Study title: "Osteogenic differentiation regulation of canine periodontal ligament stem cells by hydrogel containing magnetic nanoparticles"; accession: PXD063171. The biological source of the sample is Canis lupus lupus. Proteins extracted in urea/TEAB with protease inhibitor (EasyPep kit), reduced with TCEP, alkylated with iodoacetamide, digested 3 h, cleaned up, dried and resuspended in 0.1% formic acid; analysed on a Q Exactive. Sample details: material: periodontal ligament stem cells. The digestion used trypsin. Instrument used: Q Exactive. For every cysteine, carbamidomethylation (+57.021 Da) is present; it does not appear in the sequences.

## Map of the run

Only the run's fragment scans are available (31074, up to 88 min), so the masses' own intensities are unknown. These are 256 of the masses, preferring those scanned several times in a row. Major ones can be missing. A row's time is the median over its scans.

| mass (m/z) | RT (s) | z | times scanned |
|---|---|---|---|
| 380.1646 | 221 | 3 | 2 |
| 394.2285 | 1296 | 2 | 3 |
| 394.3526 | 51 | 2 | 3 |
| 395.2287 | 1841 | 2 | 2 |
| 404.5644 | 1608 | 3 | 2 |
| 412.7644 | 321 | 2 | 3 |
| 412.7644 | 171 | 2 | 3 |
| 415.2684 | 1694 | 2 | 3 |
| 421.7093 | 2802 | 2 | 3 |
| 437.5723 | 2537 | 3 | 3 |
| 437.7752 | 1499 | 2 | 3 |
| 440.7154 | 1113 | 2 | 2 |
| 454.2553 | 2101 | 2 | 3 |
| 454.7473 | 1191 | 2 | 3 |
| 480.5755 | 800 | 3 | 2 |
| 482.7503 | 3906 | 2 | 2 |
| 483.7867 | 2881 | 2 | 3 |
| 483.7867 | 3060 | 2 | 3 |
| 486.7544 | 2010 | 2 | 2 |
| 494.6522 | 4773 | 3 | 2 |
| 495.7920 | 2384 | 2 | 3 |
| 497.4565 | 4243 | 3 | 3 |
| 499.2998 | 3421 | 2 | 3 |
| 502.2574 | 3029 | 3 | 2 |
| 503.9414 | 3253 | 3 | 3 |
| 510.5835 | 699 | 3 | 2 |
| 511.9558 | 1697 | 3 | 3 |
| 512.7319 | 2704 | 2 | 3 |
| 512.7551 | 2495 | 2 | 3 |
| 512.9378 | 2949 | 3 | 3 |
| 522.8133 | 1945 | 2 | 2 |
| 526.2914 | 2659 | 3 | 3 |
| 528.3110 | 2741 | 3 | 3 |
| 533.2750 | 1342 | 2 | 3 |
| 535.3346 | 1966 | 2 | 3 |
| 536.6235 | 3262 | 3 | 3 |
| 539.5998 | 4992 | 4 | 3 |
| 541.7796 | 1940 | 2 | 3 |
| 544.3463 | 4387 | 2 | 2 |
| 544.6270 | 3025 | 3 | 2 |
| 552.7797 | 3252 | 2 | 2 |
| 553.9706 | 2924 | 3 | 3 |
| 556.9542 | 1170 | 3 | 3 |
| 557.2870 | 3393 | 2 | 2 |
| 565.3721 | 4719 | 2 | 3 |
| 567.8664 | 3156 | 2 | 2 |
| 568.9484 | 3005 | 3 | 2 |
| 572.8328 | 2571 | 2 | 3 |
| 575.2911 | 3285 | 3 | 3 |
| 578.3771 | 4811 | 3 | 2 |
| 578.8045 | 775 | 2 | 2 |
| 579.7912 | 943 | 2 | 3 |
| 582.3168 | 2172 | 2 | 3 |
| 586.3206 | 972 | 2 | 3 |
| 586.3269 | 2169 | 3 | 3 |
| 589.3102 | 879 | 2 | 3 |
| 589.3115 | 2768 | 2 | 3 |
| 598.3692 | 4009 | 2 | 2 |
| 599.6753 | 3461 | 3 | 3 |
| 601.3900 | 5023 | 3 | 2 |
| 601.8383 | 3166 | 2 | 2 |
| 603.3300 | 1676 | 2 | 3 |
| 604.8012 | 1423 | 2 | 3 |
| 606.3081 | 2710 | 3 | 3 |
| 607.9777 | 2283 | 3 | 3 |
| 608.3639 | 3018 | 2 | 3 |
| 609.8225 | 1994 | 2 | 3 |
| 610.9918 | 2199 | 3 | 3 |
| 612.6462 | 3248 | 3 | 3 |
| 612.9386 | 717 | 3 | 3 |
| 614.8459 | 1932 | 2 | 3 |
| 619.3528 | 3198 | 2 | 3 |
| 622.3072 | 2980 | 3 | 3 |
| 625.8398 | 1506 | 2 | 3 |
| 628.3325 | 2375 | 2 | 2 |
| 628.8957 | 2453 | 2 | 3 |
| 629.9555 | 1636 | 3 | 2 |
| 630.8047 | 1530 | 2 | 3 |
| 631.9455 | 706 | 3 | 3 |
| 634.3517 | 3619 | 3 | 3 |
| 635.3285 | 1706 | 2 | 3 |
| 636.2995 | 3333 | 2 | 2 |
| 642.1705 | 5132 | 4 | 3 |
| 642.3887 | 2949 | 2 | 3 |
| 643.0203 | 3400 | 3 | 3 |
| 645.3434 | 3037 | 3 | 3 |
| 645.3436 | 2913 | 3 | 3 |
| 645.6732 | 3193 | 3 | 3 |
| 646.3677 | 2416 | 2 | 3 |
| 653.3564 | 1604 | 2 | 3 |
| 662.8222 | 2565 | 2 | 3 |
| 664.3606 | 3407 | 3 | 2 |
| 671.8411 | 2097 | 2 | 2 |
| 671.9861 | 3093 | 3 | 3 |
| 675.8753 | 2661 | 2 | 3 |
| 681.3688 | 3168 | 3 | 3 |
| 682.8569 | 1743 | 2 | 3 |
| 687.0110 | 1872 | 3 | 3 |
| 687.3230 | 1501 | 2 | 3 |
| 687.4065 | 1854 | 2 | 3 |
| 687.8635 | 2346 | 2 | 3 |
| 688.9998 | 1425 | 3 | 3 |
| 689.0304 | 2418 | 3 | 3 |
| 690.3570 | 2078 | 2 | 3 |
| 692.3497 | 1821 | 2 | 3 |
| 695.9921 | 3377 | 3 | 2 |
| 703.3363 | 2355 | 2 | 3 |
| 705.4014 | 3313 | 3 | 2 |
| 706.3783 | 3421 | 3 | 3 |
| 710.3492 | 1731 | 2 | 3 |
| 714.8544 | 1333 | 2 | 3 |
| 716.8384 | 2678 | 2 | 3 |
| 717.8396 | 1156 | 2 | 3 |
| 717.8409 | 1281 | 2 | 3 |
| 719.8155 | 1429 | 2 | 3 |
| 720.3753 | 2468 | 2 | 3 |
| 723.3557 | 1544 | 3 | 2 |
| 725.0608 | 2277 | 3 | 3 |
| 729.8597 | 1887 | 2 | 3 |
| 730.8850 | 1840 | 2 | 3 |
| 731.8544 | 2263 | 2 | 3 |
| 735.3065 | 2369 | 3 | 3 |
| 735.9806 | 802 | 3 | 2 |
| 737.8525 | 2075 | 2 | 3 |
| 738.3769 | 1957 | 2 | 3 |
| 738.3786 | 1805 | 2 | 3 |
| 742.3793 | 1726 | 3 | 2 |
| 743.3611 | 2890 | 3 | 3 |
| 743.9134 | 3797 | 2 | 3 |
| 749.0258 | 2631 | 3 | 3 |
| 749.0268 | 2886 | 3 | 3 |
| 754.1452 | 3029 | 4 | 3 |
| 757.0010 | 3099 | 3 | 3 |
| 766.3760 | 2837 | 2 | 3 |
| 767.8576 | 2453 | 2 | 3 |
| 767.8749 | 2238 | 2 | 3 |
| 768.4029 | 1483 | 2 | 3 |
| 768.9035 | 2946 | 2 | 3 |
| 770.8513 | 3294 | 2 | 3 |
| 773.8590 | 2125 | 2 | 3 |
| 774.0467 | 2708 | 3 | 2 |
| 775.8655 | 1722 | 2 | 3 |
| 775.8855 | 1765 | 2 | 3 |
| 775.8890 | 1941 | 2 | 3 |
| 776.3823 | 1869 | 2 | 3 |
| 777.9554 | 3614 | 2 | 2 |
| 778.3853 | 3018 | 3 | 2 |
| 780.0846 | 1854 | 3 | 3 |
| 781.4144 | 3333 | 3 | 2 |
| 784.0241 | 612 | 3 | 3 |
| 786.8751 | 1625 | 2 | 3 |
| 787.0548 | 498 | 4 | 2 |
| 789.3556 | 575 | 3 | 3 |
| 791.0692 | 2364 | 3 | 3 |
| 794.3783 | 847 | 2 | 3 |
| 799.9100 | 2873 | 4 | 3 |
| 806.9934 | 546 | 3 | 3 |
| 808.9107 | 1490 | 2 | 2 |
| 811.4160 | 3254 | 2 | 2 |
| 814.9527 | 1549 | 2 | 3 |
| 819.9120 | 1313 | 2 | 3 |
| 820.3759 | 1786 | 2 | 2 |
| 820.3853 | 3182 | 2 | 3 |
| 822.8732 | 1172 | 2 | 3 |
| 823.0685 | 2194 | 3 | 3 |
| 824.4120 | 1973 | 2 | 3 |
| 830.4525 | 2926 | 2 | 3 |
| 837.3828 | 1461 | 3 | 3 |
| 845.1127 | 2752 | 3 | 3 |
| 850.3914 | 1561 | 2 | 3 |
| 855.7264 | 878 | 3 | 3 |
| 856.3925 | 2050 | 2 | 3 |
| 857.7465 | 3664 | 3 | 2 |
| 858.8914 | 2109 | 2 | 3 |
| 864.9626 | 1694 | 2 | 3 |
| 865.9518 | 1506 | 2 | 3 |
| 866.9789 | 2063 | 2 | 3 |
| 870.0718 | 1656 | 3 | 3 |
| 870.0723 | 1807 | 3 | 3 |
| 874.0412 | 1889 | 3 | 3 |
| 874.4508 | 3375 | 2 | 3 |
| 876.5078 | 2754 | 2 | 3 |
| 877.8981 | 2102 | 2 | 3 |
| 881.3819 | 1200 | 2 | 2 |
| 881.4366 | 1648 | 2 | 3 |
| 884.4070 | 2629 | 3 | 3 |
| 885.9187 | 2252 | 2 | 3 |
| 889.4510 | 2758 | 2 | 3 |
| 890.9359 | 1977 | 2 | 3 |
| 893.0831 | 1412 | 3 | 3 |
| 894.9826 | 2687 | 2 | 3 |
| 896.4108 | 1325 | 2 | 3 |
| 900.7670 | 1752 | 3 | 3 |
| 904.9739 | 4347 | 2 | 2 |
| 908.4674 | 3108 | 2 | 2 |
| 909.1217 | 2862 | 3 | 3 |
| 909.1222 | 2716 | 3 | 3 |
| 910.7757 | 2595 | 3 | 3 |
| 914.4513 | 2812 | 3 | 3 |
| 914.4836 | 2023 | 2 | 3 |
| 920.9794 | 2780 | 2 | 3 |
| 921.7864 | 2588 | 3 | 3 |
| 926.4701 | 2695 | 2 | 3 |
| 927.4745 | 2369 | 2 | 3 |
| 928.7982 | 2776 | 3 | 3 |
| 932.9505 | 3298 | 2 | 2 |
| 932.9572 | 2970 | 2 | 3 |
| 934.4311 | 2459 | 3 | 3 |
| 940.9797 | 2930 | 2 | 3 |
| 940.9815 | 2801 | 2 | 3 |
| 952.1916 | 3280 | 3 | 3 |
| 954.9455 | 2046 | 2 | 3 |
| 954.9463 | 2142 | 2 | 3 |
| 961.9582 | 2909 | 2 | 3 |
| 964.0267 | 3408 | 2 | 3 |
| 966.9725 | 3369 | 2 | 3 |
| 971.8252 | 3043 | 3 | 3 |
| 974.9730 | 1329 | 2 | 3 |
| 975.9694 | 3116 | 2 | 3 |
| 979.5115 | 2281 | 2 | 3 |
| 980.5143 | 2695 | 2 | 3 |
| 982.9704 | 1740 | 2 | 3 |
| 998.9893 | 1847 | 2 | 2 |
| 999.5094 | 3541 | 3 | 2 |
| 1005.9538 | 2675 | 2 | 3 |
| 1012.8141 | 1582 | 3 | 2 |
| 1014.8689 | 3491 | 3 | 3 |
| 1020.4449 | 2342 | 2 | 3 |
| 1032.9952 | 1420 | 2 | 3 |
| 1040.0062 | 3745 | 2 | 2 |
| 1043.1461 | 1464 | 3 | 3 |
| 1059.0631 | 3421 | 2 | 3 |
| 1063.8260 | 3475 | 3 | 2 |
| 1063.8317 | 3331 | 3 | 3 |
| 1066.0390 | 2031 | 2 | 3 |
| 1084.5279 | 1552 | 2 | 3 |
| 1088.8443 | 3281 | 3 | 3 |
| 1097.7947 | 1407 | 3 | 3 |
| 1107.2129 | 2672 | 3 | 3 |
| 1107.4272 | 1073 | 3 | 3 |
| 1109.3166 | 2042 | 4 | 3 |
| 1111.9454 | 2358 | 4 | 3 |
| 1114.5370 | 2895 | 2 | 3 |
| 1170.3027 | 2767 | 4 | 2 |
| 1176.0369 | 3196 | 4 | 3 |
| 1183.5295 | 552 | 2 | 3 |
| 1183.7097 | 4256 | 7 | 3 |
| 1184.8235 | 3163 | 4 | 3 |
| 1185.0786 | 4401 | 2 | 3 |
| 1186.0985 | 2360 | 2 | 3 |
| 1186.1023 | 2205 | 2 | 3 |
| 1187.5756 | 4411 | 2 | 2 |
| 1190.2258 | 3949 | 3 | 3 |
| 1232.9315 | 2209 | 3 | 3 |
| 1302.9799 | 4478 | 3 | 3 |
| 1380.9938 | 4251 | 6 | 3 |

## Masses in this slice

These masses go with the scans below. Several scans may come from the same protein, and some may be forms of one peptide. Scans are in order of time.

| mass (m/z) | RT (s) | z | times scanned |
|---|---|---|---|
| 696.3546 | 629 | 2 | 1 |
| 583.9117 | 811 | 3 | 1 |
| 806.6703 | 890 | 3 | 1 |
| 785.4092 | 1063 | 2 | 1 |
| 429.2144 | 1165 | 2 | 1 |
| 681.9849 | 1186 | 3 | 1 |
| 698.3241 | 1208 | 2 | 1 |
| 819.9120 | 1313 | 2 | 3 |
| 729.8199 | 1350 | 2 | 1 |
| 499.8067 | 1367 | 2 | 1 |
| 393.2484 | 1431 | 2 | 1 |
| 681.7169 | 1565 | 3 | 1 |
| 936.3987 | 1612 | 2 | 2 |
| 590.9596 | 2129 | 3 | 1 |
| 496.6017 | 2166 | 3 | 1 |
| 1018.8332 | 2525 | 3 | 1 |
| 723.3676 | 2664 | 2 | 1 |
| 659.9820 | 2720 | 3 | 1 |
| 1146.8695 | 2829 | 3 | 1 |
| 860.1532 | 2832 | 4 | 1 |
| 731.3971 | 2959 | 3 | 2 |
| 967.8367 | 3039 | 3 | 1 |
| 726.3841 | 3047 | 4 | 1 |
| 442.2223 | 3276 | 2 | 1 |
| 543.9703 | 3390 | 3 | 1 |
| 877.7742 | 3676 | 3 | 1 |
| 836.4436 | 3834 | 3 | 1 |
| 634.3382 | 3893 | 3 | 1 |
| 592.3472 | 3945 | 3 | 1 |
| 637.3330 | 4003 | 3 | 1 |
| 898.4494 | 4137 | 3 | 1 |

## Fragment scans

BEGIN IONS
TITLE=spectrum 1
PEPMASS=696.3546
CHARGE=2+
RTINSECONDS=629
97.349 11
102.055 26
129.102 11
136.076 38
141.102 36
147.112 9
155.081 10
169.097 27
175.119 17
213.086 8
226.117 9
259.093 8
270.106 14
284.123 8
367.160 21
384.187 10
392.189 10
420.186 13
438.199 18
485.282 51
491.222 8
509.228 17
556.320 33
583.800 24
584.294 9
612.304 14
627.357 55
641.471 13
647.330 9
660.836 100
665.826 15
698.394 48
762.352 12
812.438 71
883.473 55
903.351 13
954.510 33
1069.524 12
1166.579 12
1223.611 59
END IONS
Peak assignments: 175.119 [y1 +R], 485.282 [y5], 556.320 [y6 +A], 627.357 [y7 +A], 698.394 [y8 +A], 812.438 [y9 +N], 883.473 [y10 +A], 954.510 [y11 +A], 1166.579 [y13 +PD], 583.800 [y13++], 1223.611 [y14 +G], 612.304 [y14++], 660.836 [y15++ +P], 169.097 [b2 +AP], 226.117 [b3 +G], 438.199 [b5 +PD], 420.186 [b5-H2O], 491.222 [b6-H2O], 141.102 [a2], 155.081 [int PG], 213.086 [int PD], 270.106 [int GPD], 284.123 [int PDA], 367.160 [int PGPD]
Hits:
* APGPDAANAAAPAAAR | 99%

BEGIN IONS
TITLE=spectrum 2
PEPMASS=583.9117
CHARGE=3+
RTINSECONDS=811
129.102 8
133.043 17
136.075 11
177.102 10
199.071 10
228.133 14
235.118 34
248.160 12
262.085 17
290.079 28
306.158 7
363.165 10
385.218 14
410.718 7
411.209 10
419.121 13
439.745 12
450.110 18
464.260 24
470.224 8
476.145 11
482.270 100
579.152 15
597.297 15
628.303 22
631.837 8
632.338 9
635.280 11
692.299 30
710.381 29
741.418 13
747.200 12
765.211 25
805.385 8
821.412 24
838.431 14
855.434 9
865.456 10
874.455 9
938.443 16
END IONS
Peak assignments: 248.160 [y2 +TK], 385.218 [y3 +H], 482.270 [y4 +P], 597.297 [y5 +D], 710.381 [y6 +L], 838.431 [y7 +Q], 290.079 [b2 +CE], 450.110 [b3 +C], 579.152 [b4 +E], 765.211 [b6 +EG], 129.102 [y1-H2O], 464.260 [y4-H2O], 821.412 [y7-NH3], 410.718 [y7-H2O++], 411.209 [y7-NH3++], 747.200 [b6-H2O], 133.043 [a1], 262.085 [a2], 235.118 [int PH], 419.121 [int ECE], 476.145 [int CEEG]
Hits:
* CECEEGFQLDPHTK | 99%

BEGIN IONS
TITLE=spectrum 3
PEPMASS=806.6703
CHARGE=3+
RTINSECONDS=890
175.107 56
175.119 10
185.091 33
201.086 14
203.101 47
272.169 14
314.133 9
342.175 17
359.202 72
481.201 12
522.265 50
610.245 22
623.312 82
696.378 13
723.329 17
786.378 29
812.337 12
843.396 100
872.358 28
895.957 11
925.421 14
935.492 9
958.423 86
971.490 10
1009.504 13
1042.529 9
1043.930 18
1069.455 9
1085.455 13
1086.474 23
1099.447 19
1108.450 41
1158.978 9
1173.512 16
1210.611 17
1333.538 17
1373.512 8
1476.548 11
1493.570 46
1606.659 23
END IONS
Peak assignments: 175.119 [y1 +R], 359.202 [y3 +PS], 522.265 [y4 +Y], 623.312 [y5 +T], 786.378 [y6 +Y], 843.396 [y7 +G], 958.423 [y8 +D], 1086.474 [y9 +Q], 1173.512 [y10 +S], 1333.538 [y11 +C], 1493.570 [y12 +C], 1606.659 [y13 +I], 872.358 [y14++ +H], 1043.930 [y17++ +DEV], 1108.450 [y18++ +E], 1158.978 [y19++ +T], 203.101 [b2 +TT], 812.337 [b7], 925.421 [b8 +I], 1085.455 [b9 +C], 342.175 [y3-NH3], 1069.455 [y9-NH3], 1476.548 [y12-NH3], 1099.447 [y18-H2O++], 185.091 [b2-H2O], 314.133 [b3-H2O], 175.107 [a2], 481.201 [int DEVH]
Hits:
* TTEDEVHICCSQDGYTYPSR | 99%

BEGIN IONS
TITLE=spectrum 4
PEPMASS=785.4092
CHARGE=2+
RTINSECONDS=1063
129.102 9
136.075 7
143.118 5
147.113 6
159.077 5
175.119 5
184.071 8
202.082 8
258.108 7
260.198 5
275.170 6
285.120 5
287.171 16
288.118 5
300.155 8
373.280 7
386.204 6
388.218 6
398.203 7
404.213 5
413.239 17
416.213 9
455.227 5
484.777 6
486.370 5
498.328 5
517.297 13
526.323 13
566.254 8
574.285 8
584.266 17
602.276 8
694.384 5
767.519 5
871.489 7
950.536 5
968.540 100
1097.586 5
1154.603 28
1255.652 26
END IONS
Peak assignments: 147.113 [y1 +K], 275.170 [y2 +Q], 404.213 [y3 +E], 517.297 [y4 +L], 871.489 [y8], 968.540 [y9 +P], 484.777 [y9++], 1097.586 [y10 +E], 1154.603 [y11 +G], 1255.652 [y12 +T], 202.082 [b3 +GSG], 416.213 [b5 +LT], 602.276 [b7 +GE], 129.102 [y1-H2O], 386.204 [y3-H2O], 950.536 [y9-H2O], 184.071 [b3-H2O], 398.203 [b5-H2O], 455.227 [b6-H2O], 584.266 [b7-H2O], 388.218 [a5], 574.285 [a7], 159.077 [int TG], 258.108 [int EQ], 288.118 [int TGE], 413.239 [int GLLE]
Hits:
* GSGLTGEPSPGLLEQK | 99%

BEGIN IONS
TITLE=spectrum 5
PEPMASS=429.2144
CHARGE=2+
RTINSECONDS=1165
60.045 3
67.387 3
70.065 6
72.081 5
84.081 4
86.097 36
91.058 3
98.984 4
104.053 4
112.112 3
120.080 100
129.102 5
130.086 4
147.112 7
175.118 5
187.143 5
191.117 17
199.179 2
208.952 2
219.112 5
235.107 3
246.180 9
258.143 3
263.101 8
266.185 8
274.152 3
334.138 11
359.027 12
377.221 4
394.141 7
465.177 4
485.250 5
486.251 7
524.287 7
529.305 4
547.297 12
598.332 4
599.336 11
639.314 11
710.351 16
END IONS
Peak assignments: 147.112 [y1 +K], 246.180 [y2 +V], 377.221 [y3 +M], 524.287 [y4 +F], 639.314 [y5 +D], 710.351 [y6 +A], 219.112 [b2 +FA], 334.138 [b3 +D], 129.102 [y1-H2O], 130.086 [y1-NH3], 191.117 [a2], 235.107 [int DF-CO], 263.101 [int DF], 394.141 [int DFM], 465.177 [int ADFM], 72.081 [V immonium], 84.081 [K-NH3 immonium], 104.053 [M immonium], 120.080 [F immonium]
Hits:
* FADFMVK | 99%

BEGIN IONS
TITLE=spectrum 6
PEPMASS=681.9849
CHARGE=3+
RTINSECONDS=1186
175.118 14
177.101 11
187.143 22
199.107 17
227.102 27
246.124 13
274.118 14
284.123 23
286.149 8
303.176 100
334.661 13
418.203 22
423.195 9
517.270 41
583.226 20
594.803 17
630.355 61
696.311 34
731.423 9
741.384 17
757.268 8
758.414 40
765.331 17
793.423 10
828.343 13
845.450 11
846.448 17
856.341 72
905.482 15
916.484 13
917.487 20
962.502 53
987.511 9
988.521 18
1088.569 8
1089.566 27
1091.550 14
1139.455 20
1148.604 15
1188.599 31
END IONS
Peak assignments: 175.118 [y1 +R], 303.176 [y2 +Q], 418.203 [y3 +D], 517.270 [y4 +V], 630.355 [y5 +L], 758.414 [y6 +Q], 905.482 [y7 +F], 962.502 [y8 +G], 1091.550 [y9 +E], 1188.599 [y10 +P], 594.803 [y10++], 423.195 [b4], 583.226 [b5 +C], 696.311 [b6 +L], 856.341 [b7 +C], 1139.455 [b10 +PEG], 286.149 [y2-NH3], 741.384 [y6-NH3], 828.343 [a7], 199.107 [int PE-CO], 227.102 [int PE], 284.123 [int PEG]
Hits:
* VGHECLCPEGFQLVDQR | 99%

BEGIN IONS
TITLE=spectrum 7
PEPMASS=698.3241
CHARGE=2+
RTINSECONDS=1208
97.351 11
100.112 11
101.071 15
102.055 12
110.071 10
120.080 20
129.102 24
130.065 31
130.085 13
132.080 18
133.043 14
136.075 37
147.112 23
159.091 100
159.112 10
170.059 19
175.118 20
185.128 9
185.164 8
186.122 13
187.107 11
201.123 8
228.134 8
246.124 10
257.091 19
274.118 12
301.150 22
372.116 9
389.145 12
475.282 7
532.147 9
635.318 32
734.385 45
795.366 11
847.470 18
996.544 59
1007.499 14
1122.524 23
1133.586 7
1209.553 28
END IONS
Peak assignments: 147.112 [y1 +K], 475.282 [y4 +NTL], 635.318 [y5 +C], 734.385 [y6 +V], 847.470 [y7 +I], 1007.499 [y8 +C], 1122.524 [y9 +D], 1209.553 [y10 +S], 274.118 [b2 +WS], 389.145 [b3 +D], 129.102 [y1-H2O], 130.085 [y1-NH3], 246.124 [a2], 133.043 [C(cam) immonium], 159.091 [W immonium]
Hits:
* WSDCIVCNTLK | 99%

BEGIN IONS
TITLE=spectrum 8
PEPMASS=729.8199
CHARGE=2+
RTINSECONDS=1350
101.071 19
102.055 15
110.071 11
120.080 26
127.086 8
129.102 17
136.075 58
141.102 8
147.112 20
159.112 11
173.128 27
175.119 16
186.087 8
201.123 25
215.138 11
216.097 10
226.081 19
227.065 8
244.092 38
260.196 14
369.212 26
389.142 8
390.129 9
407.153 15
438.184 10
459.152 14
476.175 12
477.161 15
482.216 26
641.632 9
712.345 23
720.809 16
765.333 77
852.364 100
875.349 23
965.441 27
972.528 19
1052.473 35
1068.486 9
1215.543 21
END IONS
Peak assignments: 175.119 [y1 +R], 482.216 [y3 +FC], 765.333 [y6 +PAD], 852.364 [y7 +S], 965.441 [y8 +I], 1052.473 [y9 +S], 1215.543 [y10 +Y], 244.092 [b2 +QD], 407.153 [b3 +Y], 226.081 [b2-H2O], 227.065 [b2-NH3], 389.142 [b3-H2O], 390.129 [b3-NH3], 476.175 [b4-H2O], 477.161 [b4-NH3], 101.071 [a1], 216.097 [a2], 720.809 [prec-H2O++], 173.128 [int SI-CO], 201.123 [int SI], 369.212 [int ISPA], 120.080 [F immonium], 136.075 [Y immonium]
Hits:
* QDYSISPADFCR | 99%

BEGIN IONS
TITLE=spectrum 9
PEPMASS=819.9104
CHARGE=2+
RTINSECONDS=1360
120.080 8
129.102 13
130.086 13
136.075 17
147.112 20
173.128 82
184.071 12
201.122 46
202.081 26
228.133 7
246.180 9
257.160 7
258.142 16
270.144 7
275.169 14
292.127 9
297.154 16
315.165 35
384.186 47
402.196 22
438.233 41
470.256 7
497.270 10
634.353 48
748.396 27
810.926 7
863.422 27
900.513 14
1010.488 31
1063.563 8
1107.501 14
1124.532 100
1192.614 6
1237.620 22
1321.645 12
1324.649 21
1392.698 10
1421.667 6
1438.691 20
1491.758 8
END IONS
Peak assignments: 147.112 [y1 +K], 275.169 [y2 +Q], 438.233 [y3 +Y], 634.353 [y5 +PV], 748.396 [y6 +N], 863.422 [y7 +D], 1010.488 [y8 +F], 1124.532 [y9 +N], 1237.620 [y10 +I], 1324.649 [y11 +S], 1438.691 [y12 +N], 201.122 [b2 +SI], 315.165 [b3 +N], 402.196 [b4 +S], 129.102 [y1-H2O], 130.086 [y1-NH3], 257.160 [y2-H2O], 258.142 [y2-NH3], 1107.501 [y9-NH3], 1421.667 [y12-NH3], 297.154 [b3-H2O], 384.186 [b4-H2O], 497.270 [b5-H2O], 173.128 [a2], 184.071 [int NS-H2O], 202.081 [int NS], 228.133 [int IN], 292.127 [int YQ], 120.080 [F immonium], 136.075 [Y immonium]
Hits:
* SINSINFDNPVYQK | 99%
Likely co-fragmented peptide: RTEVLTSLYEEAVK/2 at m/z 819.44, with 246.180 [y2], 900.513 [b8], 1192.614 [b10], 1392.698 [b12], 1491.758 [b13]

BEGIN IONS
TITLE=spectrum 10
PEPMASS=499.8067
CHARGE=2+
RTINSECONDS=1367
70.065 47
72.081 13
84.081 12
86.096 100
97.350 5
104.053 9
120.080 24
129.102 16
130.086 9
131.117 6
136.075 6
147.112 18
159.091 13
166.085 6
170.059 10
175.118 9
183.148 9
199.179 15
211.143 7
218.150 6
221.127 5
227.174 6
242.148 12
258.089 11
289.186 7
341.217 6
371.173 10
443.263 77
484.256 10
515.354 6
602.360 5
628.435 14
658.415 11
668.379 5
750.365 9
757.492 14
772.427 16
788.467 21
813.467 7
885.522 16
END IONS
Peak assignments: 147.112 [y1 +K], 218.150 [y2 +A], 289.186 [y3 +A], 515.354 [y5 +II], 628.435 [y6 +L], 788.467 [y7 +C], 885.522 [y8 +P], 443.263 [y8++], 211.143 [b2 +IP], 371.173 [b3 +C], 484.256 [b4 +L], 129.102 [y1-H2O], 130.086 [y1-NH3], 183.148 [a2], 199.179 [int LI-CO], 227.174 [int LI], 258.089 [int PC], 668.379 [int PCLIIA], 70.065 [P immonium], 84.081 [K-NH3 immonium], 86.096 [L/I immonium]
Hits:
* IPCLIIAAK | 99%

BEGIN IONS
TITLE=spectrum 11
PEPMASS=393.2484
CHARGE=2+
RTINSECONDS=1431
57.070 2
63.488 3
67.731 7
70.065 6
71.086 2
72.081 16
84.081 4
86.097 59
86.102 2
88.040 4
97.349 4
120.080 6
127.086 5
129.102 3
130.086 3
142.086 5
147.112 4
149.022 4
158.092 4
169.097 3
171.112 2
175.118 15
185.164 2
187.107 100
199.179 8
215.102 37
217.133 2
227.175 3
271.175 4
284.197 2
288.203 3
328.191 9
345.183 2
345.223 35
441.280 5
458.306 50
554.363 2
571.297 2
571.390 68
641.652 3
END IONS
Peak assignments: 175.118 [y1 +R], 288.203 [y2 +L], 345.223 [y3 +G], 458.306 [y4 +L], 571.390 [y5 +L], 215.102 [b2 +DV], 158.092 [y1-NH3], 271.175 [y2-NH3], 441.280 [y4-NH3], 554.363 [y5-NH3], 88.040 [a1], 187.107 [a2], 171.112 [int LG], 199.179 [int LL-CO], 227.175 [int LL], 284.197 [int LLG], 72.081 [V immonium], 86.097 [L/I immonium]
Hits:
* DVLLGLR | 99%

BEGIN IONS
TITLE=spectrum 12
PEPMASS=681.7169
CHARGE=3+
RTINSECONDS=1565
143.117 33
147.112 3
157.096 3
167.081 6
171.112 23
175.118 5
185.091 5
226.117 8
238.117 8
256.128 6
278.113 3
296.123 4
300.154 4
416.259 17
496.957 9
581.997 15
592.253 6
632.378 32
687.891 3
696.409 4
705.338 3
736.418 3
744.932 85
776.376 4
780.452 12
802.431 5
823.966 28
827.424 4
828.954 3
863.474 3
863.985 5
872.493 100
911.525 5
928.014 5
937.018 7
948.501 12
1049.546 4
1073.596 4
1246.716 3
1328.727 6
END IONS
Peak assignments: 175.118 [y1 +R], 416.259 [y4 +GLA], 911.525 [y9], 632.378 [y12++ +PVR], 696.409 [y13++ +Q], 744.932 [y14++ +P], 780.452 [y15++ +A], 823.966 [y16++ +S], 872.493 [y17++ +P], 581.997 [y17+++], 937.018 [y18++ +E], 171.112 [b2 +GL], 300.154 [b3 +E], 1246.716 [y12-NH3], 687.891 [y13-NH3++], 736.418 [y14-NH3++], 863.985 [y17-NH3++], 928.014 [y18-H2O++], 143.117 [a2], 157.096 [int PS-CO], 167.081 [int PS-H2O], 185.091 [int PS], 226.117 [int PQ], 238.117 [int PSA-H2O], 256.128 [int PSA]
Hits:
* GLEPSAPQPVRPLGLDGLAR | 99%

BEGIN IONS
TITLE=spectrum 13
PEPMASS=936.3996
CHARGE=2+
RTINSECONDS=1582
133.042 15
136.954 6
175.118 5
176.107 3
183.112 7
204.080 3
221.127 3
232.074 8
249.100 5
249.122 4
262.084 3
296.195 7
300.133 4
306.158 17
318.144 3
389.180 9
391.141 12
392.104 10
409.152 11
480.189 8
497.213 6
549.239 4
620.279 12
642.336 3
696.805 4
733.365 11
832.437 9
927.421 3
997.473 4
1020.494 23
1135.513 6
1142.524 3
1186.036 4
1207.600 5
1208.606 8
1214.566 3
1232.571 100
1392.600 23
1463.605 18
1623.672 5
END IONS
Peak assignments: 175.118 [y1 +R], 306.158 [y2 +M], 549.239 [y4 +QD], 620.279 [y5 +A], 733.365 [y6 +L], 832.437 [y7 +V], 1020.494 [y9 +GM], 1135.513 [y10 +D], 1232.571 [y11 +P], 1392.600 [y12 +C], 696.805 [y12++], 1623.672 [y14 +CA], 249.122 [b2 +FT], 409.152 [b3 +C], 480.189 [b4 +A], 1214.566 [y11-H2O], 391.141 [b3-H2O], 221.127 [a2], 204.080 [int CA-CO], 232.074 [int CA], 262.084 [int TC], 392.104 [int CAC], 133.042 [C(cam) immonium]
Hits:
* FTCACPDGMVLAQDMR | 99%

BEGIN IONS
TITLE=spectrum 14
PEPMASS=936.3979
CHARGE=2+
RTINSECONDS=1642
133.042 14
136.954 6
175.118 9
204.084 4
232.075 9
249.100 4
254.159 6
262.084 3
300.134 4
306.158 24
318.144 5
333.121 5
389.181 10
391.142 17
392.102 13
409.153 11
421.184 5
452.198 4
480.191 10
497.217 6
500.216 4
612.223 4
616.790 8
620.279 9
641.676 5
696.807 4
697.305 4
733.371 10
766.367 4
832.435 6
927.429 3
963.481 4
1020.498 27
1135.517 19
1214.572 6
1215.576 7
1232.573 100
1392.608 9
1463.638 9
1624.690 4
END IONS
Same precursor as scan 13. The peaks in common include scan 13's y5, y6, y7, y9, y10, y11, y12 and y12++.
Peak assignments: 175.118 [y1 +R], 306.158 [y2 +M], 421.184 [y3 +D], 620.279 [y5 +AQ], 733.371 [y6 +L], 832.435 [y7 +V], 963.481 [y8 +M], 1020.498 [y9 +G], 1135.517 [y10 +D], 1232.573 [y11 +P], 616.790 [y11++], 1392.608 [y12 +C], 696.807 [y12++], 1463.638 [y13 +A], 409.153 [b3 +FTC], 480.191 [b4 +A], 1214.572 [y11-H2O], 391.142 [b3-H2O], 452.198 [a4], 232.075 [int CA], 262.084 [int TC], 333.121 [int TCA], 392.102 [int CAC], 500.216 [int PDGMV], 133.042 [C(cam) immonium], 697.305 [y12++ iso1], 1215.576 [y11-H2O iso1]
Hits:
* FTCACPDGMVLAQDMR | 99%

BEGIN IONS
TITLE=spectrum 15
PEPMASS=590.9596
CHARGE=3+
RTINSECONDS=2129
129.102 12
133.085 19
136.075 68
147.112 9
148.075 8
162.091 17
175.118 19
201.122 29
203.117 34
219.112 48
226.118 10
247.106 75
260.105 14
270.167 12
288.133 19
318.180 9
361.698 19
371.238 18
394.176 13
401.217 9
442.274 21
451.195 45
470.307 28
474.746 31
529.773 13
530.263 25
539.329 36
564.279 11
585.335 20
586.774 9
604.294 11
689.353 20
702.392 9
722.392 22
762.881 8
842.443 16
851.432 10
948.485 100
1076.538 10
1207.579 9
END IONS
Peak assignments: none
Hits: unidentified

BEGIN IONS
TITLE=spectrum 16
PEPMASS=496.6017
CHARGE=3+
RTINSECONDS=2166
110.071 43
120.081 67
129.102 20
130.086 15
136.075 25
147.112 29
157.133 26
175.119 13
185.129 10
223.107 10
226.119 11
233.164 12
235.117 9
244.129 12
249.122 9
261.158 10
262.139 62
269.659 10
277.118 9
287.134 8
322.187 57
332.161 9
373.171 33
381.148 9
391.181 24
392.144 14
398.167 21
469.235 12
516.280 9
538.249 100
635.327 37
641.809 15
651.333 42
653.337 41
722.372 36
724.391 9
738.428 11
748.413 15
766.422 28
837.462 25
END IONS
Peak assignments: 147.112 [y1 +K], 262.139 [y2 +D], 391.181 [y3 +E], 538.249 [y4 +F], 651.333 [y5 +I], 722.372 [y6 +A], 185.129 [b2 +LA], 322.187 [b3 +H], 653.337 [b6 +PFS], 766.422 [b7 +L], 837.462 [b8 +A], 129.102 [y1-H2O], 130.086 [y1-NH3], 244.129 [y2-H2O], 373.171 [y3-H2O], 635.327 [b6-H2O], 748.413 [b7-H2O], 157.133 [a2], 738.428 [a7], 233.164 [int IF-CO], 235.117 [int HP], 249.122 [int FE-CO], 261.158 [int IF], 277.118 [int FE], 332.161 [int PFS], 392.144 [int FED], 516.280 [int PFSLA], 110.071 [H immonium], 120.081 [F immonium]
Hits:
* LAHPFSLAIFEDK | 99%

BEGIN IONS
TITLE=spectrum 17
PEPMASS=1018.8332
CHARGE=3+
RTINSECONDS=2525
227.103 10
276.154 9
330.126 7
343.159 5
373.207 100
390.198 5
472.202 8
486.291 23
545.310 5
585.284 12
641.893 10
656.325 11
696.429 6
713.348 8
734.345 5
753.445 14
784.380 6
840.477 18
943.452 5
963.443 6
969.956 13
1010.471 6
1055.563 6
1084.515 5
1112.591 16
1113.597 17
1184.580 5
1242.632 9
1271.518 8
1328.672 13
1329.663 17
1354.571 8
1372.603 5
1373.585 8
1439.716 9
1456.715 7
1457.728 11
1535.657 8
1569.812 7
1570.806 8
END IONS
Peak assignments: 276.154 [y2 +EK], 373.207 [y3 +P], 486.291 [y4 +L], 696.429 [y6 +PI], 753.445 [y7 +G], 840.477 [y8 +S], 1055.563 [y10 +SQ], 1112.591 [y11 +G], 1328.672 [y13 +SE], 1456.715 [y14 +Q], 1569.812 [y15 +L], 343.159 [b4], 472.202 [b5 +E], 585.284 [b6 +L], 656.325 [b7 +A], 713.348 [b8 +G], 784.380 [b9 +A], 1271.518 [b14], 1372.603 [b15 +T], 1439.716 [y14-NH3], 1354.571 [b15-H2O], 227.103 [int PE], 330.126 [int AEE], 1113.597 [y11 iso1], 1457.728 [y14 iso1], 1570.806 [y15 iso1]
Hits:
* AAAEELAGAEDGGETLLQSEGSQSGPILPEK | 99%

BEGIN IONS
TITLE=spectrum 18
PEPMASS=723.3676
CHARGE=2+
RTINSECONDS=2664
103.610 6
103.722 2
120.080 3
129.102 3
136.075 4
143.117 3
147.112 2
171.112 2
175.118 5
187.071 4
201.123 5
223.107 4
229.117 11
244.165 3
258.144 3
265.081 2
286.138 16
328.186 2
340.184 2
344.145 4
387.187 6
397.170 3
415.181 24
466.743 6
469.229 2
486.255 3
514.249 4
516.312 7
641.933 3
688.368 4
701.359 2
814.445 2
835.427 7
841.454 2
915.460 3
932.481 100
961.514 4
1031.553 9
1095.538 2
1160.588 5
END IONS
Peak assignments: 175.118 [y1 +R], 516.312 [y4 +VLE], 835.427 [y7 +FGD], 932.481 [y8 +P], 466.743 [y8++], 1031.553 [y9 +V], 1160.588 [y10 +E], 187.071 [b2 +AD], 286.138 [b3 +V], 415.181 [b4 +E], 514.249 [b5 +V], 915.460 [y8-NH3], 397.170 [b4-H2O], 258.144 [a3], 387.187 [a4], 486.255 [a5], 201.123 [int VE-CO], 229.117 [int VE], 328.186 [int VEV], 344.145 [int DVE], 120.080 [F immonium]
Hits:
* ADVEVPFGDVLER | 99%

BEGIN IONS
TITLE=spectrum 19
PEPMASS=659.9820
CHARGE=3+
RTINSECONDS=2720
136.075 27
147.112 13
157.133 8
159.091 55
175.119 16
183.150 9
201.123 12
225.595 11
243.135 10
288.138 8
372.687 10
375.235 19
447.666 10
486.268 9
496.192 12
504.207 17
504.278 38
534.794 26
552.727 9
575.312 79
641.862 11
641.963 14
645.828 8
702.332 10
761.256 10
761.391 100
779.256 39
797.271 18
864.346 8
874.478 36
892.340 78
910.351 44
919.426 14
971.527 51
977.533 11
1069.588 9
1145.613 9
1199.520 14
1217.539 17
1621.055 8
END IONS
Peak assignments: 175.119 [y1 +R], 375.235 [y3 +LS], 504.278 [y4 +E], 575.312 [y5 +A], 761.391 [y6 +W], 874.478 [y7 +L], 971.527 [y8 +P], 486.268 [y8++], 534.794 [y9++ +P], 797.271 [b8], 910.351 [b9 +L], 504.207 [b10++ +P], 552.727 [b11++ +P], 1217.539 [b12 +L], 372.687 [y6-NH3++], 779.256 [b8-H2O], 892.340 [b9-H2O], 1199.520 [b12-H2O], 201.123 [int LS], 243.135 [int EL], 159.091 [W immonium]
Hits:
* EGADDGHDLPPLWAELSR | 99%

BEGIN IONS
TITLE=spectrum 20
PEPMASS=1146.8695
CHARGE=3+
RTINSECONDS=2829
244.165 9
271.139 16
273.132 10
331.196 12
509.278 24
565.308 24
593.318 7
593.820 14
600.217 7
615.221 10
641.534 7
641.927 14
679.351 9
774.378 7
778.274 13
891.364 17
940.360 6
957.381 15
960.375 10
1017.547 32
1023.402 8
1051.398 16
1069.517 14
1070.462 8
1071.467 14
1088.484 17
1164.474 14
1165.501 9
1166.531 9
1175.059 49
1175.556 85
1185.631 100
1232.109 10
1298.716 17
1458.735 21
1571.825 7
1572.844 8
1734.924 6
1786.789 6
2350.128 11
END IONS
Peak assignments: 244.165 [y2 +PK], 331.196 [y3 +S], 565.308 [y5 +PH], 679.351 [y6 +N], 1017.547 [y9 +PQI], 509.278 [y9++], 1185.631 [y11 +PA], 593.318 [y11++], 1298.716 [y12 +L], 1458.735 [y13 +C], 1571.825 [y14 +L], 1175.059 [y21++], 271.139 [b3 +GVN], 1088.484 [b10], 1166.531 [y21-NH3++], 600.217 [b5-NH3], 957.381 [b9-H2O], 1070.462 [b10-H2O], 1071.467 [b10-NH3], 615.221 [int PN[+0.9840]GGCQ], 593.820 [y11++ iso1], 1175.556 [y21++ iso1]
Hits:
* GVNWCEGTALPN[+0.9840]GGCQYLCLPAPQINPHSPK isolated at M+2 | 65%
* GVNWCEGTALPNGGCQ[+0.9840]YLCLPAPQINPHSPK isolated at M+2 | 25%

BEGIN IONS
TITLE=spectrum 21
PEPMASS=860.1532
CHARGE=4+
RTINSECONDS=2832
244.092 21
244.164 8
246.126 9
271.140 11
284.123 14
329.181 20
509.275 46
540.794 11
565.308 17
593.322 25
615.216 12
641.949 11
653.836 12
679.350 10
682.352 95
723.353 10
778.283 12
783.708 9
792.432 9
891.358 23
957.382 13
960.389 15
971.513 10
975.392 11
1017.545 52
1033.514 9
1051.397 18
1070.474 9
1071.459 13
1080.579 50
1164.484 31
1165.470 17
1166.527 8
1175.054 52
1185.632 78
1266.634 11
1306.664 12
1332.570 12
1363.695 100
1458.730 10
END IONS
Peak assignments: 244.164 [y2 +PK], 565.308 [y5 +PHS], 679.350 [y6 +N], 792.432 [y7 +I], 1017.545 [y9 +PQ], 509.275 [y9++], 1185.632 [y11 +PA], 593.322 [y11++], 1175.054 [y21++], 783.708 [y21+++], 271.140 [b3 +GVN], 975.392 [b9], 957.382 [b9-H2O], 1070.474 [b10-H2O], 1071.459 [b10-NH3], 615.216 [int PN[+0.9840]GGCQ]
Hits:
* GVNWCEGTALPN[+0.9840]GGCQYLCLPAPQINPHSPK isolated at M+1 | 85%

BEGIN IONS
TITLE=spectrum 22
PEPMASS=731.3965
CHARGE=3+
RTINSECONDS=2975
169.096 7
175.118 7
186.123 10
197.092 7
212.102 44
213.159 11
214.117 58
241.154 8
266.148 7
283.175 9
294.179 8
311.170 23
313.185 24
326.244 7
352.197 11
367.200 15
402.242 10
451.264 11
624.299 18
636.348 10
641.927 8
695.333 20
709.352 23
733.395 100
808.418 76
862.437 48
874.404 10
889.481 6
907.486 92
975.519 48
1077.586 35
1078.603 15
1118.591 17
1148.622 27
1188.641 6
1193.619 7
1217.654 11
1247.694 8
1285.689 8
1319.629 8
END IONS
Peak assignments: 175.118 [y1 +R], 402.242 [y4 +GLG], 636.348 [y6 +SF], 733.395 [y7 +P], 367.200 [y7++], 862.437 [y8 +E], 975.519 [y9 +I], 1188.641 [y11 +NV], 1285.689 [y12 +P], 352.197 [b3 +TLH], 451.264 [b4 +V], 709.352 [b6 +EE], 808.418 [b7 +V], 907.486 [b8 +V], 1118.591 [b10 +PN], 1217.654 [b11 +V], 889.481 [b8-H2O], 186.123 [int NV-CO], 212.102 [int PN], 213.159 [int VI], 214.117 [int NV], 311.170 [int VPN]
Hits:
* TLHVEEVVPNVIEPSFGLGR | 99%

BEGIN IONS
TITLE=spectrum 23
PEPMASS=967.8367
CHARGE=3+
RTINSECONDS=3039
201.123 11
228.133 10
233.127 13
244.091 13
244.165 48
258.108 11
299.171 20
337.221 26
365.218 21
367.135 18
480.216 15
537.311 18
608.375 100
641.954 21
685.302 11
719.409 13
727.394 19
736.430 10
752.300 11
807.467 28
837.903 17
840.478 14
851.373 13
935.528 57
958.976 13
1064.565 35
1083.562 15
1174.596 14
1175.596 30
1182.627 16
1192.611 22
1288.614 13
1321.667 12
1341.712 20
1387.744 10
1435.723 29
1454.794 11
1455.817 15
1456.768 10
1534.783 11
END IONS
Peak assignments: 244.165 [y2 +PK], 608.375 [y6], 736.430 [y7 +Q], 807.467 [y8 +A], 935.528 [y10 +GA], 1064.565 [y11 +E], 1192.611 [y12 +Q], 1321.667 [y13 +E], 1435.723 [y14 +N], 1534.783 [y15 +V], 228.133 [b2 +QV], 299.171 [b3 +A], 727.394 [b7], 840.478 [b8 +L], 1083.562 [b10 +EN], 1182.627 [b11 +V], 719.409 [y7-NH3], 1175.596 [y12-NH3], 244.091 [int EN], 258.108 [int EQ], 365.218 [int PGPI]
Hits:
* QVAVSELLENVGQVNEQEGAAQPGPIPK | 98%

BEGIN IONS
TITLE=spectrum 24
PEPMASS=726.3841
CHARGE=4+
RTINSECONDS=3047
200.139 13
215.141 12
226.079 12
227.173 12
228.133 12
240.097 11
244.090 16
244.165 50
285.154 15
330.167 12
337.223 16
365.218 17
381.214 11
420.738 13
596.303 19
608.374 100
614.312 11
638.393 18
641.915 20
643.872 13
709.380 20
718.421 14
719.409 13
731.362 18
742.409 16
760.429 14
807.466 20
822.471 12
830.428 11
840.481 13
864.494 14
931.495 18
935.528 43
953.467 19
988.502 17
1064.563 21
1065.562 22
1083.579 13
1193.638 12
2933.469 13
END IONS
Peak assignments: 244.165 [y2 +PK], 608.374 [y6], 807.466 [y8 +AQ], 935.528 [y10 +GA], 1064.563 [y11 +E], 228.133 [b2 +QV], 614.312 [b6], 840.481 [b8 +LL], 1083.579 [b10 +EN], 719.409 [y7-NH3], 381.214 [b4-NH3], 596.303 [b6-H2O], 709.380 [b7-H2O], 822.471 [b8-H2O], 1065.562 [b10-H2O], 200.139 [a2], 226.079 [int EN-H2O], 227.173 [int LL], 244.090 [int EN], 285.154 [int VGQ], 330.167 [int SEL], 365.218 [int PGPI]
Hits:
* QVAVSELLENVGQVNEQEGAAQPGPIPK isolated at M+1 | 85%

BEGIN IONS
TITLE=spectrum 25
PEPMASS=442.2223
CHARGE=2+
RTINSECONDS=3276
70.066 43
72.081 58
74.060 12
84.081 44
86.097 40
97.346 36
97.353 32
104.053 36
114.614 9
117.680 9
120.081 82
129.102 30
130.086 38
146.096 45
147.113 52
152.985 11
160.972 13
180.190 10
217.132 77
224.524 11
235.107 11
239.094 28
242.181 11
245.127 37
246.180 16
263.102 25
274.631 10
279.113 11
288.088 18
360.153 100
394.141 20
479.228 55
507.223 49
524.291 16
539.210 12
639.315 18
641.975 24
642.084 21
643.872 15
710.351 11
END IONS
Compared with scan 5, this peptide measures about 26.02 Da heavier. Shared peaks include that scan's y1, y2, y4, y5 and y6. Moved by the same mass: that scan's b2 to 245.127, b3 to 360.153.
Peak assignments: 147.113 [y1 +K], 246.180 [y2 +V], 524.291 [y4 +FM], 639.315 [y5 +D], 710.351 [y6 +A], 245.127 [b2 +[+26.0157]-FA], 360.153 [b3 +D], 507.223 [b4 +F], 129.102 [y1-H2O], 130.086 [y1-NH3], 146.096 [a1], 217.132 [a2], 479.228 [a4], 235.107 [int DF-CO], 263.102 [int DF], 279.113 [int FM], 394.141 [int DFM], 72.081 [V immonium], 84.081 [K-NH3 immonium], 104.053 [M immonium], 120.081 [F immonium]
Hits:
* [+26.0157]-FADFMVK | 90%

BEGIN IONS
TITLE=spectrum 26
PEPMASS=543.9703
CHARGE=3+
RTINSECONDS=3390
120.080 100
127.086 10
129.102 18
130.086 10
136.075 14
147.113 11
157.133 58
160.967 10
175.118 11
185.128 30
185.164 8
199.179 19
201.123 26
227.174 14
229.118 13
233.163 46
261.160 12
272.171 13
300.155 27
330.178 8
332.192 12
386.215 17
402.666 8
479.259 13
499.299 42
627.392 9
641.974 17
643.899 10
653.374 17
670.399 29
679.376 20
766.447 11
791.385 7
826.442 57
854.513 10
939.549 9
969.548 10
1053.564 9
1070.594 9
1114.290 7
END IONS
Peak assignments: 175.118 [y1 +R], 272.171 [y2 +P], 386.215 [y3 +N], 499.299 [y4 +L], 670.399 [y5 +K[+43.0058]], 854.513 [y7 +AI], 969.548 [y8 +D], 1070.594 [y9 +T], 185.128 [b2 +AI], 300.155 [b3 +D], 653.374 [y5-NH3], 1053.564 [y9-NH3], 157.133 [a2], 201.123 [int ID-CO], 229.118 [int ID], 233.163 [int LF-CO], 261.160 [int LF], 120.080 [F immonium]
Hits:
* AIDLFTDAIK[+43.0058]LNPR | 90%

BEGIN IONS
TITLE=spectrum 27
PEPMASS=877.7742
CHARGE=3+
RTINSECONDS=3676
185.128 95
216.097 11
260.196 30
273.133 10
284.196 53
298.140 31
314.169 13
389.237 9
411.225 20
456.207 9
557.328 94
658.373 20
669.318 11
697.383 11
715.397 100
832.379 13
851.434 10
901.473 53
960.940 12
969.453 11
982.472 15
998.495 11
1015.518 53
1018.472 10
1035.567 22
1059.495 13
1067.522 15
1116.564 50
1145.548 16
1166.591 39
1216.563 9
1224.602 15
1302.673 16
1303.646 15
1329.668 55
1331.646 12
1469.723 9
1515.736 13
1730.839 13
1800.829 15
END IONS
Peak assignments: 260.196 [y2 +IK], 389.237 [y3 +E], 557.328 [y5 +PA], 658.373 [y6 +T], 715.397 [y7 +G], 901.473 [y8 +W], 1015.518 [y9 +N], 1116.564 [y10 +T], 1800.829 [y15], 969.453 [y16++ +H], 1067.522 [y18++ +PV], 185.128 [b2 +AI], 284.196 [b3 +V], 1035.567 [b10], 1166.591 [b11 +M], 1329.668 [b12 +Y], 1515.736 [b13 +W], 1730.839 [b15 +TN], 697.383 [y7-H2O], 998.495 [y9-NH3], 960.940 [y16-NH3++], 216.097 [int TN], 298.140 [int PAE], 314.169 [int VVD], 411.225 [int VVDP], 669.318 [int PVHGFM]
Hits:
* AIVVDPVHGFMYWTNWGTPAEIK | 99%

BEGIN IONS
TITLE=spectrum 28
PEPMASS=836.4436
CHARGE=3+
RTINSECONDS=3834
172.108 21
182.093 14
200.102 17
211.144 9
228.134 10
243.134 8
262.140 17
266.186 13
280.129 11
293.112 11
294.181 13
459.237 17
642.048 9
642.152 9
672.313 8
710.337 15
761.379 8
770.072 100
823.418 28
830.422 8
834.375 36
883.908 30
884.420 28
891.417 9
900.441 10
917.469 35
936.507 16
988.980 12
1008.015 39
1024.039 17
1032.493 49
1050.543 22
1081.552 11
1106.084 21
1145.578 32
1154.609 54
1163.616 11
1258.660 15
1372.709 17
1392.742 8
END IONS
Peak assignments: 262.140 [y2 +DK], 761.379 [y6], 917.469 [y8 +GV], 459.237 [y8++], 1032.493 [y9 +D], 1145.578 [y10 +I], 1258.660 [y11 +L], 1372.709 [y12 +N], 1008.015 [y18++], 1106.084 [y20++ +PV], 1154.609 [y21++ +P], 770.072 [y21+++], 200.102 [b2 +QA], 900.441 [y8-NH3], 182.093 [b2-H2O], 280.129 [b3-NH3], 891.417 [b9-H2O], 172.108 [a2], 228.134 [int IN], 243.134 [int EL], 294.181 [int PPV]
Hits:
* QAPPVSEAELINLIDGVLRDDDK | 90%

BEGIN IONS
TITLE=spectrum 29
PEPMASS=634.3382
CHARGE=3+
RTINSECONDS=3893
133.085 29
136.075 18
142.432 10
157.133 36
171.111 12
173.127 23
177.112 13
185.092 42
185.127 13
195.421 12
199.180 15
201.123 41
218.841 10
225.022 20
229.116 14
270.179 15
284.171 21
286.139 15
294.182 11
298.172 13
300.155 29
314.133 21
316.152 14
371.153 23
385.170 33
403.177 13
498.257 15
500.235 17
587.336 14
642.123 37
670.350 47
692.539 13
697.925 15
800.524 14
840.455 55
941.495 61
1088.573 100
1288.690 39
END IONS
Peak assignments: 284.171 [y2 +HK], 670.350 [y6], 840.455 [y8 +GL], 941.495 [y9 +T], 1088.573 [y10 +F], 185.092 [b2 +[+42.0106]-AA], 298.172 [b3 +L], 500.235 [b5 +DS], 1288.690 [b13], 270.179 [a3], 157.133 [int AL-CO], 171.111 [int GL], 173.127 [int SL-CO], 185.127 [int AL], 201.123 [int SL], 229.116 [int LD], 300.155 [int ALD], 316.152 [int LDS]
Hits:
* [+42.0106]-AALDSLSLFTGLGLSEHK | 99%

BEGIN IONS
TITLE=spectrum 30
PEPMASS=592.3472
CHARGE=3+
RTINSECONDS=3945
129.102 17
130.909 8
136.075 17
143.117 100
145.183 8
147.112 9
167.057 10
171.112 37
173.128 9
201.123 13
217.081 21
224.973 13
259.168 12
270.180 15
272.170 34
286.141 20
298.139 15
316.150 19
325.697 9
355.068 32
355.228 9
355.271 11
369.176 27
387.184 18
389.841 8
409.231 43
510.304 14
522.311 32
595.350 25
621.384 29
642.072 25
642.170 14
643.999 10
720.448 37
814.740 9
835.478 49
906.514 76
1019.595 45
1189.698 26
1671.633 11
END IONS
Peak assignments: none
Hits: no confident match

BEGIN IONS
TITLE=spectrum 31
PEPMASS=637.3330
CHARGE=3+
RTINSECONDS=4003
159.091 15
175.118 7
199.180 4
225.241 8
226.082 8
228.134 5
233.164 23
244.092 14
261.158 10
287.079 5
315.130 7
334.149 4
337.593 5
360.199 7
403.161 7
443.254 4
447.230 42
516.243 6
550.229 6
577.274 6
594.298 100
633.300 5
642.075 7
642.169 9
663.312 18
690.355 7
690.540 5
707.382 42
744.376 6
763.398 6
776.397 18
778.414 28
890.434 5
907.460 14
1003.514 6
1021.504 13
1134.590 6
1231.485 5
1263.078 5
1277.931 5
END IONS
Peak assignments: 175.118 [y1 +R], 360.199 [y3 +AN], 447.230 [y4 +S], 594.298 [y5 +F], 707.382 [y6 +I], 778.414 [y7 +A], 907.460 [y8 +E], 1021.504 [y9 +N], 1134.590 [y10 +I], 261.158 [b2 +IF], 663.312 [b5 +WTD], 776.397 [b6 +I], 1003.514 [b8 +IN], 577.274 [y5-NH3], 690.355 [y6-NH3], 890.434 [y8-NH3], 233.164 [a2], 226.082 [int NE-H2O], 228.134 [int IN], 244.092 [int NE], 315.130 [int NEA], 403.161 [int WTD], 516.243 [int WTDI], 550.229 [int FWTD], 159.091 [W immonium]
Hits:
* IFWTDIINEAIFSANR | 99%

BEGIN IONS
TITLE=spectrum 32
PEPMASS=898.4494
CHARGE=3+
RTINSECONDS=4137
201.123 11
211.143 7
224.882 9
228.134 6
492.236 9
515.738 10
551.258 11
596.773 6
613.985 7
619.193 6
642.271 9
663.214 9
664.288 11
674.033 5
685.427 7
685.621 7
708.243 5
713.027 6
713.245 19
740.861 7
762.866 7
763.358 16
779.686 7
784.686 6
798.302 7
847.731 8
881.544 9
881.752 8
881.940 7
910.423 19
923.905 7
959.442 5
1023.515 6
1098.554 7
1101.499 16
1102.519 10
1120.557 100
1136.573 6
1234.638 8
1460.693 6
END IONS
Peak assignments: 492.236 [y3 +WMR], 664.288 [y5 +GD], 763.358 [y6 +V], 910.423 [y7 +F], 1023.515 [y8 +L], 1120.557 [y9 +P], 201.123 [b2 +VT], 959.442 [b9], 1101.499 [b11 +AA], 1460.693 [y12-H2O], 211.143 [int LP], 228.134 [int IN]
Hits:
* VTEIDNSAEAAINMLPLFVGDWMR isolated at M+1 | 85%

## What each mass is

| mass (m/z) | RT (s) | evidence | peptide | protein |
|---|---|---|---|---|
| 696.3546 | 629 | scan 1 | APGPDAANAAAPAAAR | Wolframin ER transmembrane glycoprotein (A0A8C0MJD4) |
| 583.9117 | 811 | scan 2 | CECEEGFQLDPHTK | Low-density lipoprotein receptor (A0A8C0SY99) |
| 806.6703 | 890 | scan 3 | TTEDEVHICCSQDGYTYPSR | Low-density lipoprotein receptor (A0A8C0SY99) |
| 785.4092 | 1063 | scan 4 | GSGLTGEPSPGLLEQK | PBXIP1 |
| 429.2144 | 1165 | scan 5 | FADFMVK | GARS1 |
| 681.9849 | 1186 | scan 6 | VGHECLCPEGFQLVDQR | Low-density lipoprotein receptor (A0A8C0SY99) |
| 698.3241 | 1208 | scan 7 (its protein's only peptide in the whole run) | WSDCIVCNTLK | Galectin (A0A8C0PTM7) (rests on one peptide) |
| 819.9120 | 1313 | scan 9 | SINSINFDNPVYQK | Low-density lipoprotein receptor (A0A8C0SY99) |
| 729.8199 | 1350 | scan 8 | QDYSISPADFCR | RHOT1 |
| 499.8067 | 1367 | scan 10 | IPCLIIAAK | RHOT1 |
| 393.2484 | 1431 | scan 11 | DVLLGLR | Wolframin ER transmembrane glycoprotein (A0A8C0MJD4) |
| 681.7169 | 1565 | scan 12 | GLEPSAPQPVRPLGLDGLAR | PBXIP1 |
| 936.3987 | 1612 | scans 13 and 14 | FTCACPDGMVLAQDMR | Low-density lipoprotein receptor (A0A8C0SY99) |
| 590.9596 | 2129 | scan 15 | no label | - |
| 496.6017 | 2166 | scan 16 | LAHPFSLAIFEDK | Low-density lipoprotein receptor (A0A8C0SY99) |
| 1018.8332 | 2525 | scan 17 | AAAEELAGAEDGGETLLQSEGSQSGPILPEK | PBXIP1 |
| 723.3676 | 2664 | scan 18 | ADVEVPFGDVLER | Wolframin ER transmembrane glycoprotein (A0A8C0MJD4) |
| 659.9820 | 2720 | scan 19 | EGADDGHDLPPLWAELSR | PBXIP1 |
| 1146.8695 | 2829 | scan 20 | GVNWCEGTALPN[+0.9840]GGCQYLCLPAPQINPHSPK isolated at M+2 (uncertain) | Low-density lipoprotein receptor (A0A8C0SY99) |
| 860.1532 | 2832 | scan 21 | GVNWCEGTALPN[+0.9840]GGCQYLCLPAPQINPHSPK isolated at M+1 | Low-density lipoprotein receptor (A0A8C0SY99) |
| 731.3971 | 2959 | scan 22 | TLHVEEVVPNVIEPSFGLGR | GARS1 |
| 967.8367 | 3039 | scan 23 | QVAVSELLENVGQVNEQEGAAQPGPIPK | Wolframin ER transmembrane glycoprotein (A0A8C0MJD4) |
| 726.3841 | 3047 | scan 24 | QVAVSELLENVGQVNEQEGAAQPGPIPK isolated at M+1 | Wolframin ER transmembrane glycoprotein (A0A8C0MJD4) |
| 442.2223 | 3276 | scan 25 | [+26.0157]-FADFMVK | GARS1 |
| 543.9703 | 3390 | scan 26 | AIDLFTDAIK[+43.0058]LNPR | STI1 domain-containing protein (A0A8C0RRQ5) |
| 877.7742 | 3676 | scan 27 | AIVVDPVHGFMYWTNWGTPAEIK | Low-density lipoprotein receptor (A0A8C0SY99) |
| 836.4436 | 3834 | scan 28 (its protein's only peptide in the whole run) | QAPPVSEAELINLIDGVLRDDDK | MCFD2 (rests on one peptide) |
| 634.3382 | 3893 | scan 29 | [+42.0106]-AALDSLSLFTGLGLSEHK | QARS1 |
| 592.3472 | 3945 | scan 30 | no label | - |
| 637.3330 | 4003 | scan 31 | IFWTDIINEAIFSANR | Low-density lipoprotein receptor (A0A8C0SY99) |
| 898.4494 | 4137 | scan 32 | VTEIDNSAEAAINMLPLFVGDWMR isolated at M+1 | Wolframin ER transmembrane glycoprotein (A0A8C0MJD4) |

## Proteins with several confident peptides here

- Scans 1, 11, 18, 23, 24 and 32: 5 peptides of Wolframin ER transmembrane glycoprotein (A0A8C0MJD4). These scans cover residues 42-57, 75-87, 268-295, 782-805 and 884-890 of its 962 residues.
- Scans 2, 3, 6, 9, 13, 14, 16, 20, 21, 27 and 31: 9 peptides of Low-density lipoprotein receptor (A0A8C0SY99). These scans cover residues 344-360, 387-400, 531-553, 615-643, 673-719 and 828-861 of its 871 residues.
- Scans 4, 12, 17 and 19: 4 peptides of PBX homeobox interacting protein 1 (PBXIP1, A0A8C0PRD8). These scans cover residues 53-83, 170-189, 370-385 and 563-580 of its 715 residues.
- Scans 5, 22 and 25: 2 peptides of Glycine--tRNA ligase (GARS1, A0A8C0MSY5). These scans cover residues 248-254 and 614-633 of its 797 residues.
- Scans 8 and 10: 2 peptides of Mitochondrial Rho GTPase (RHOT1, A0A8C0NFZ8). These scans cover residues 533-541 and 549-560 of its 720 residues.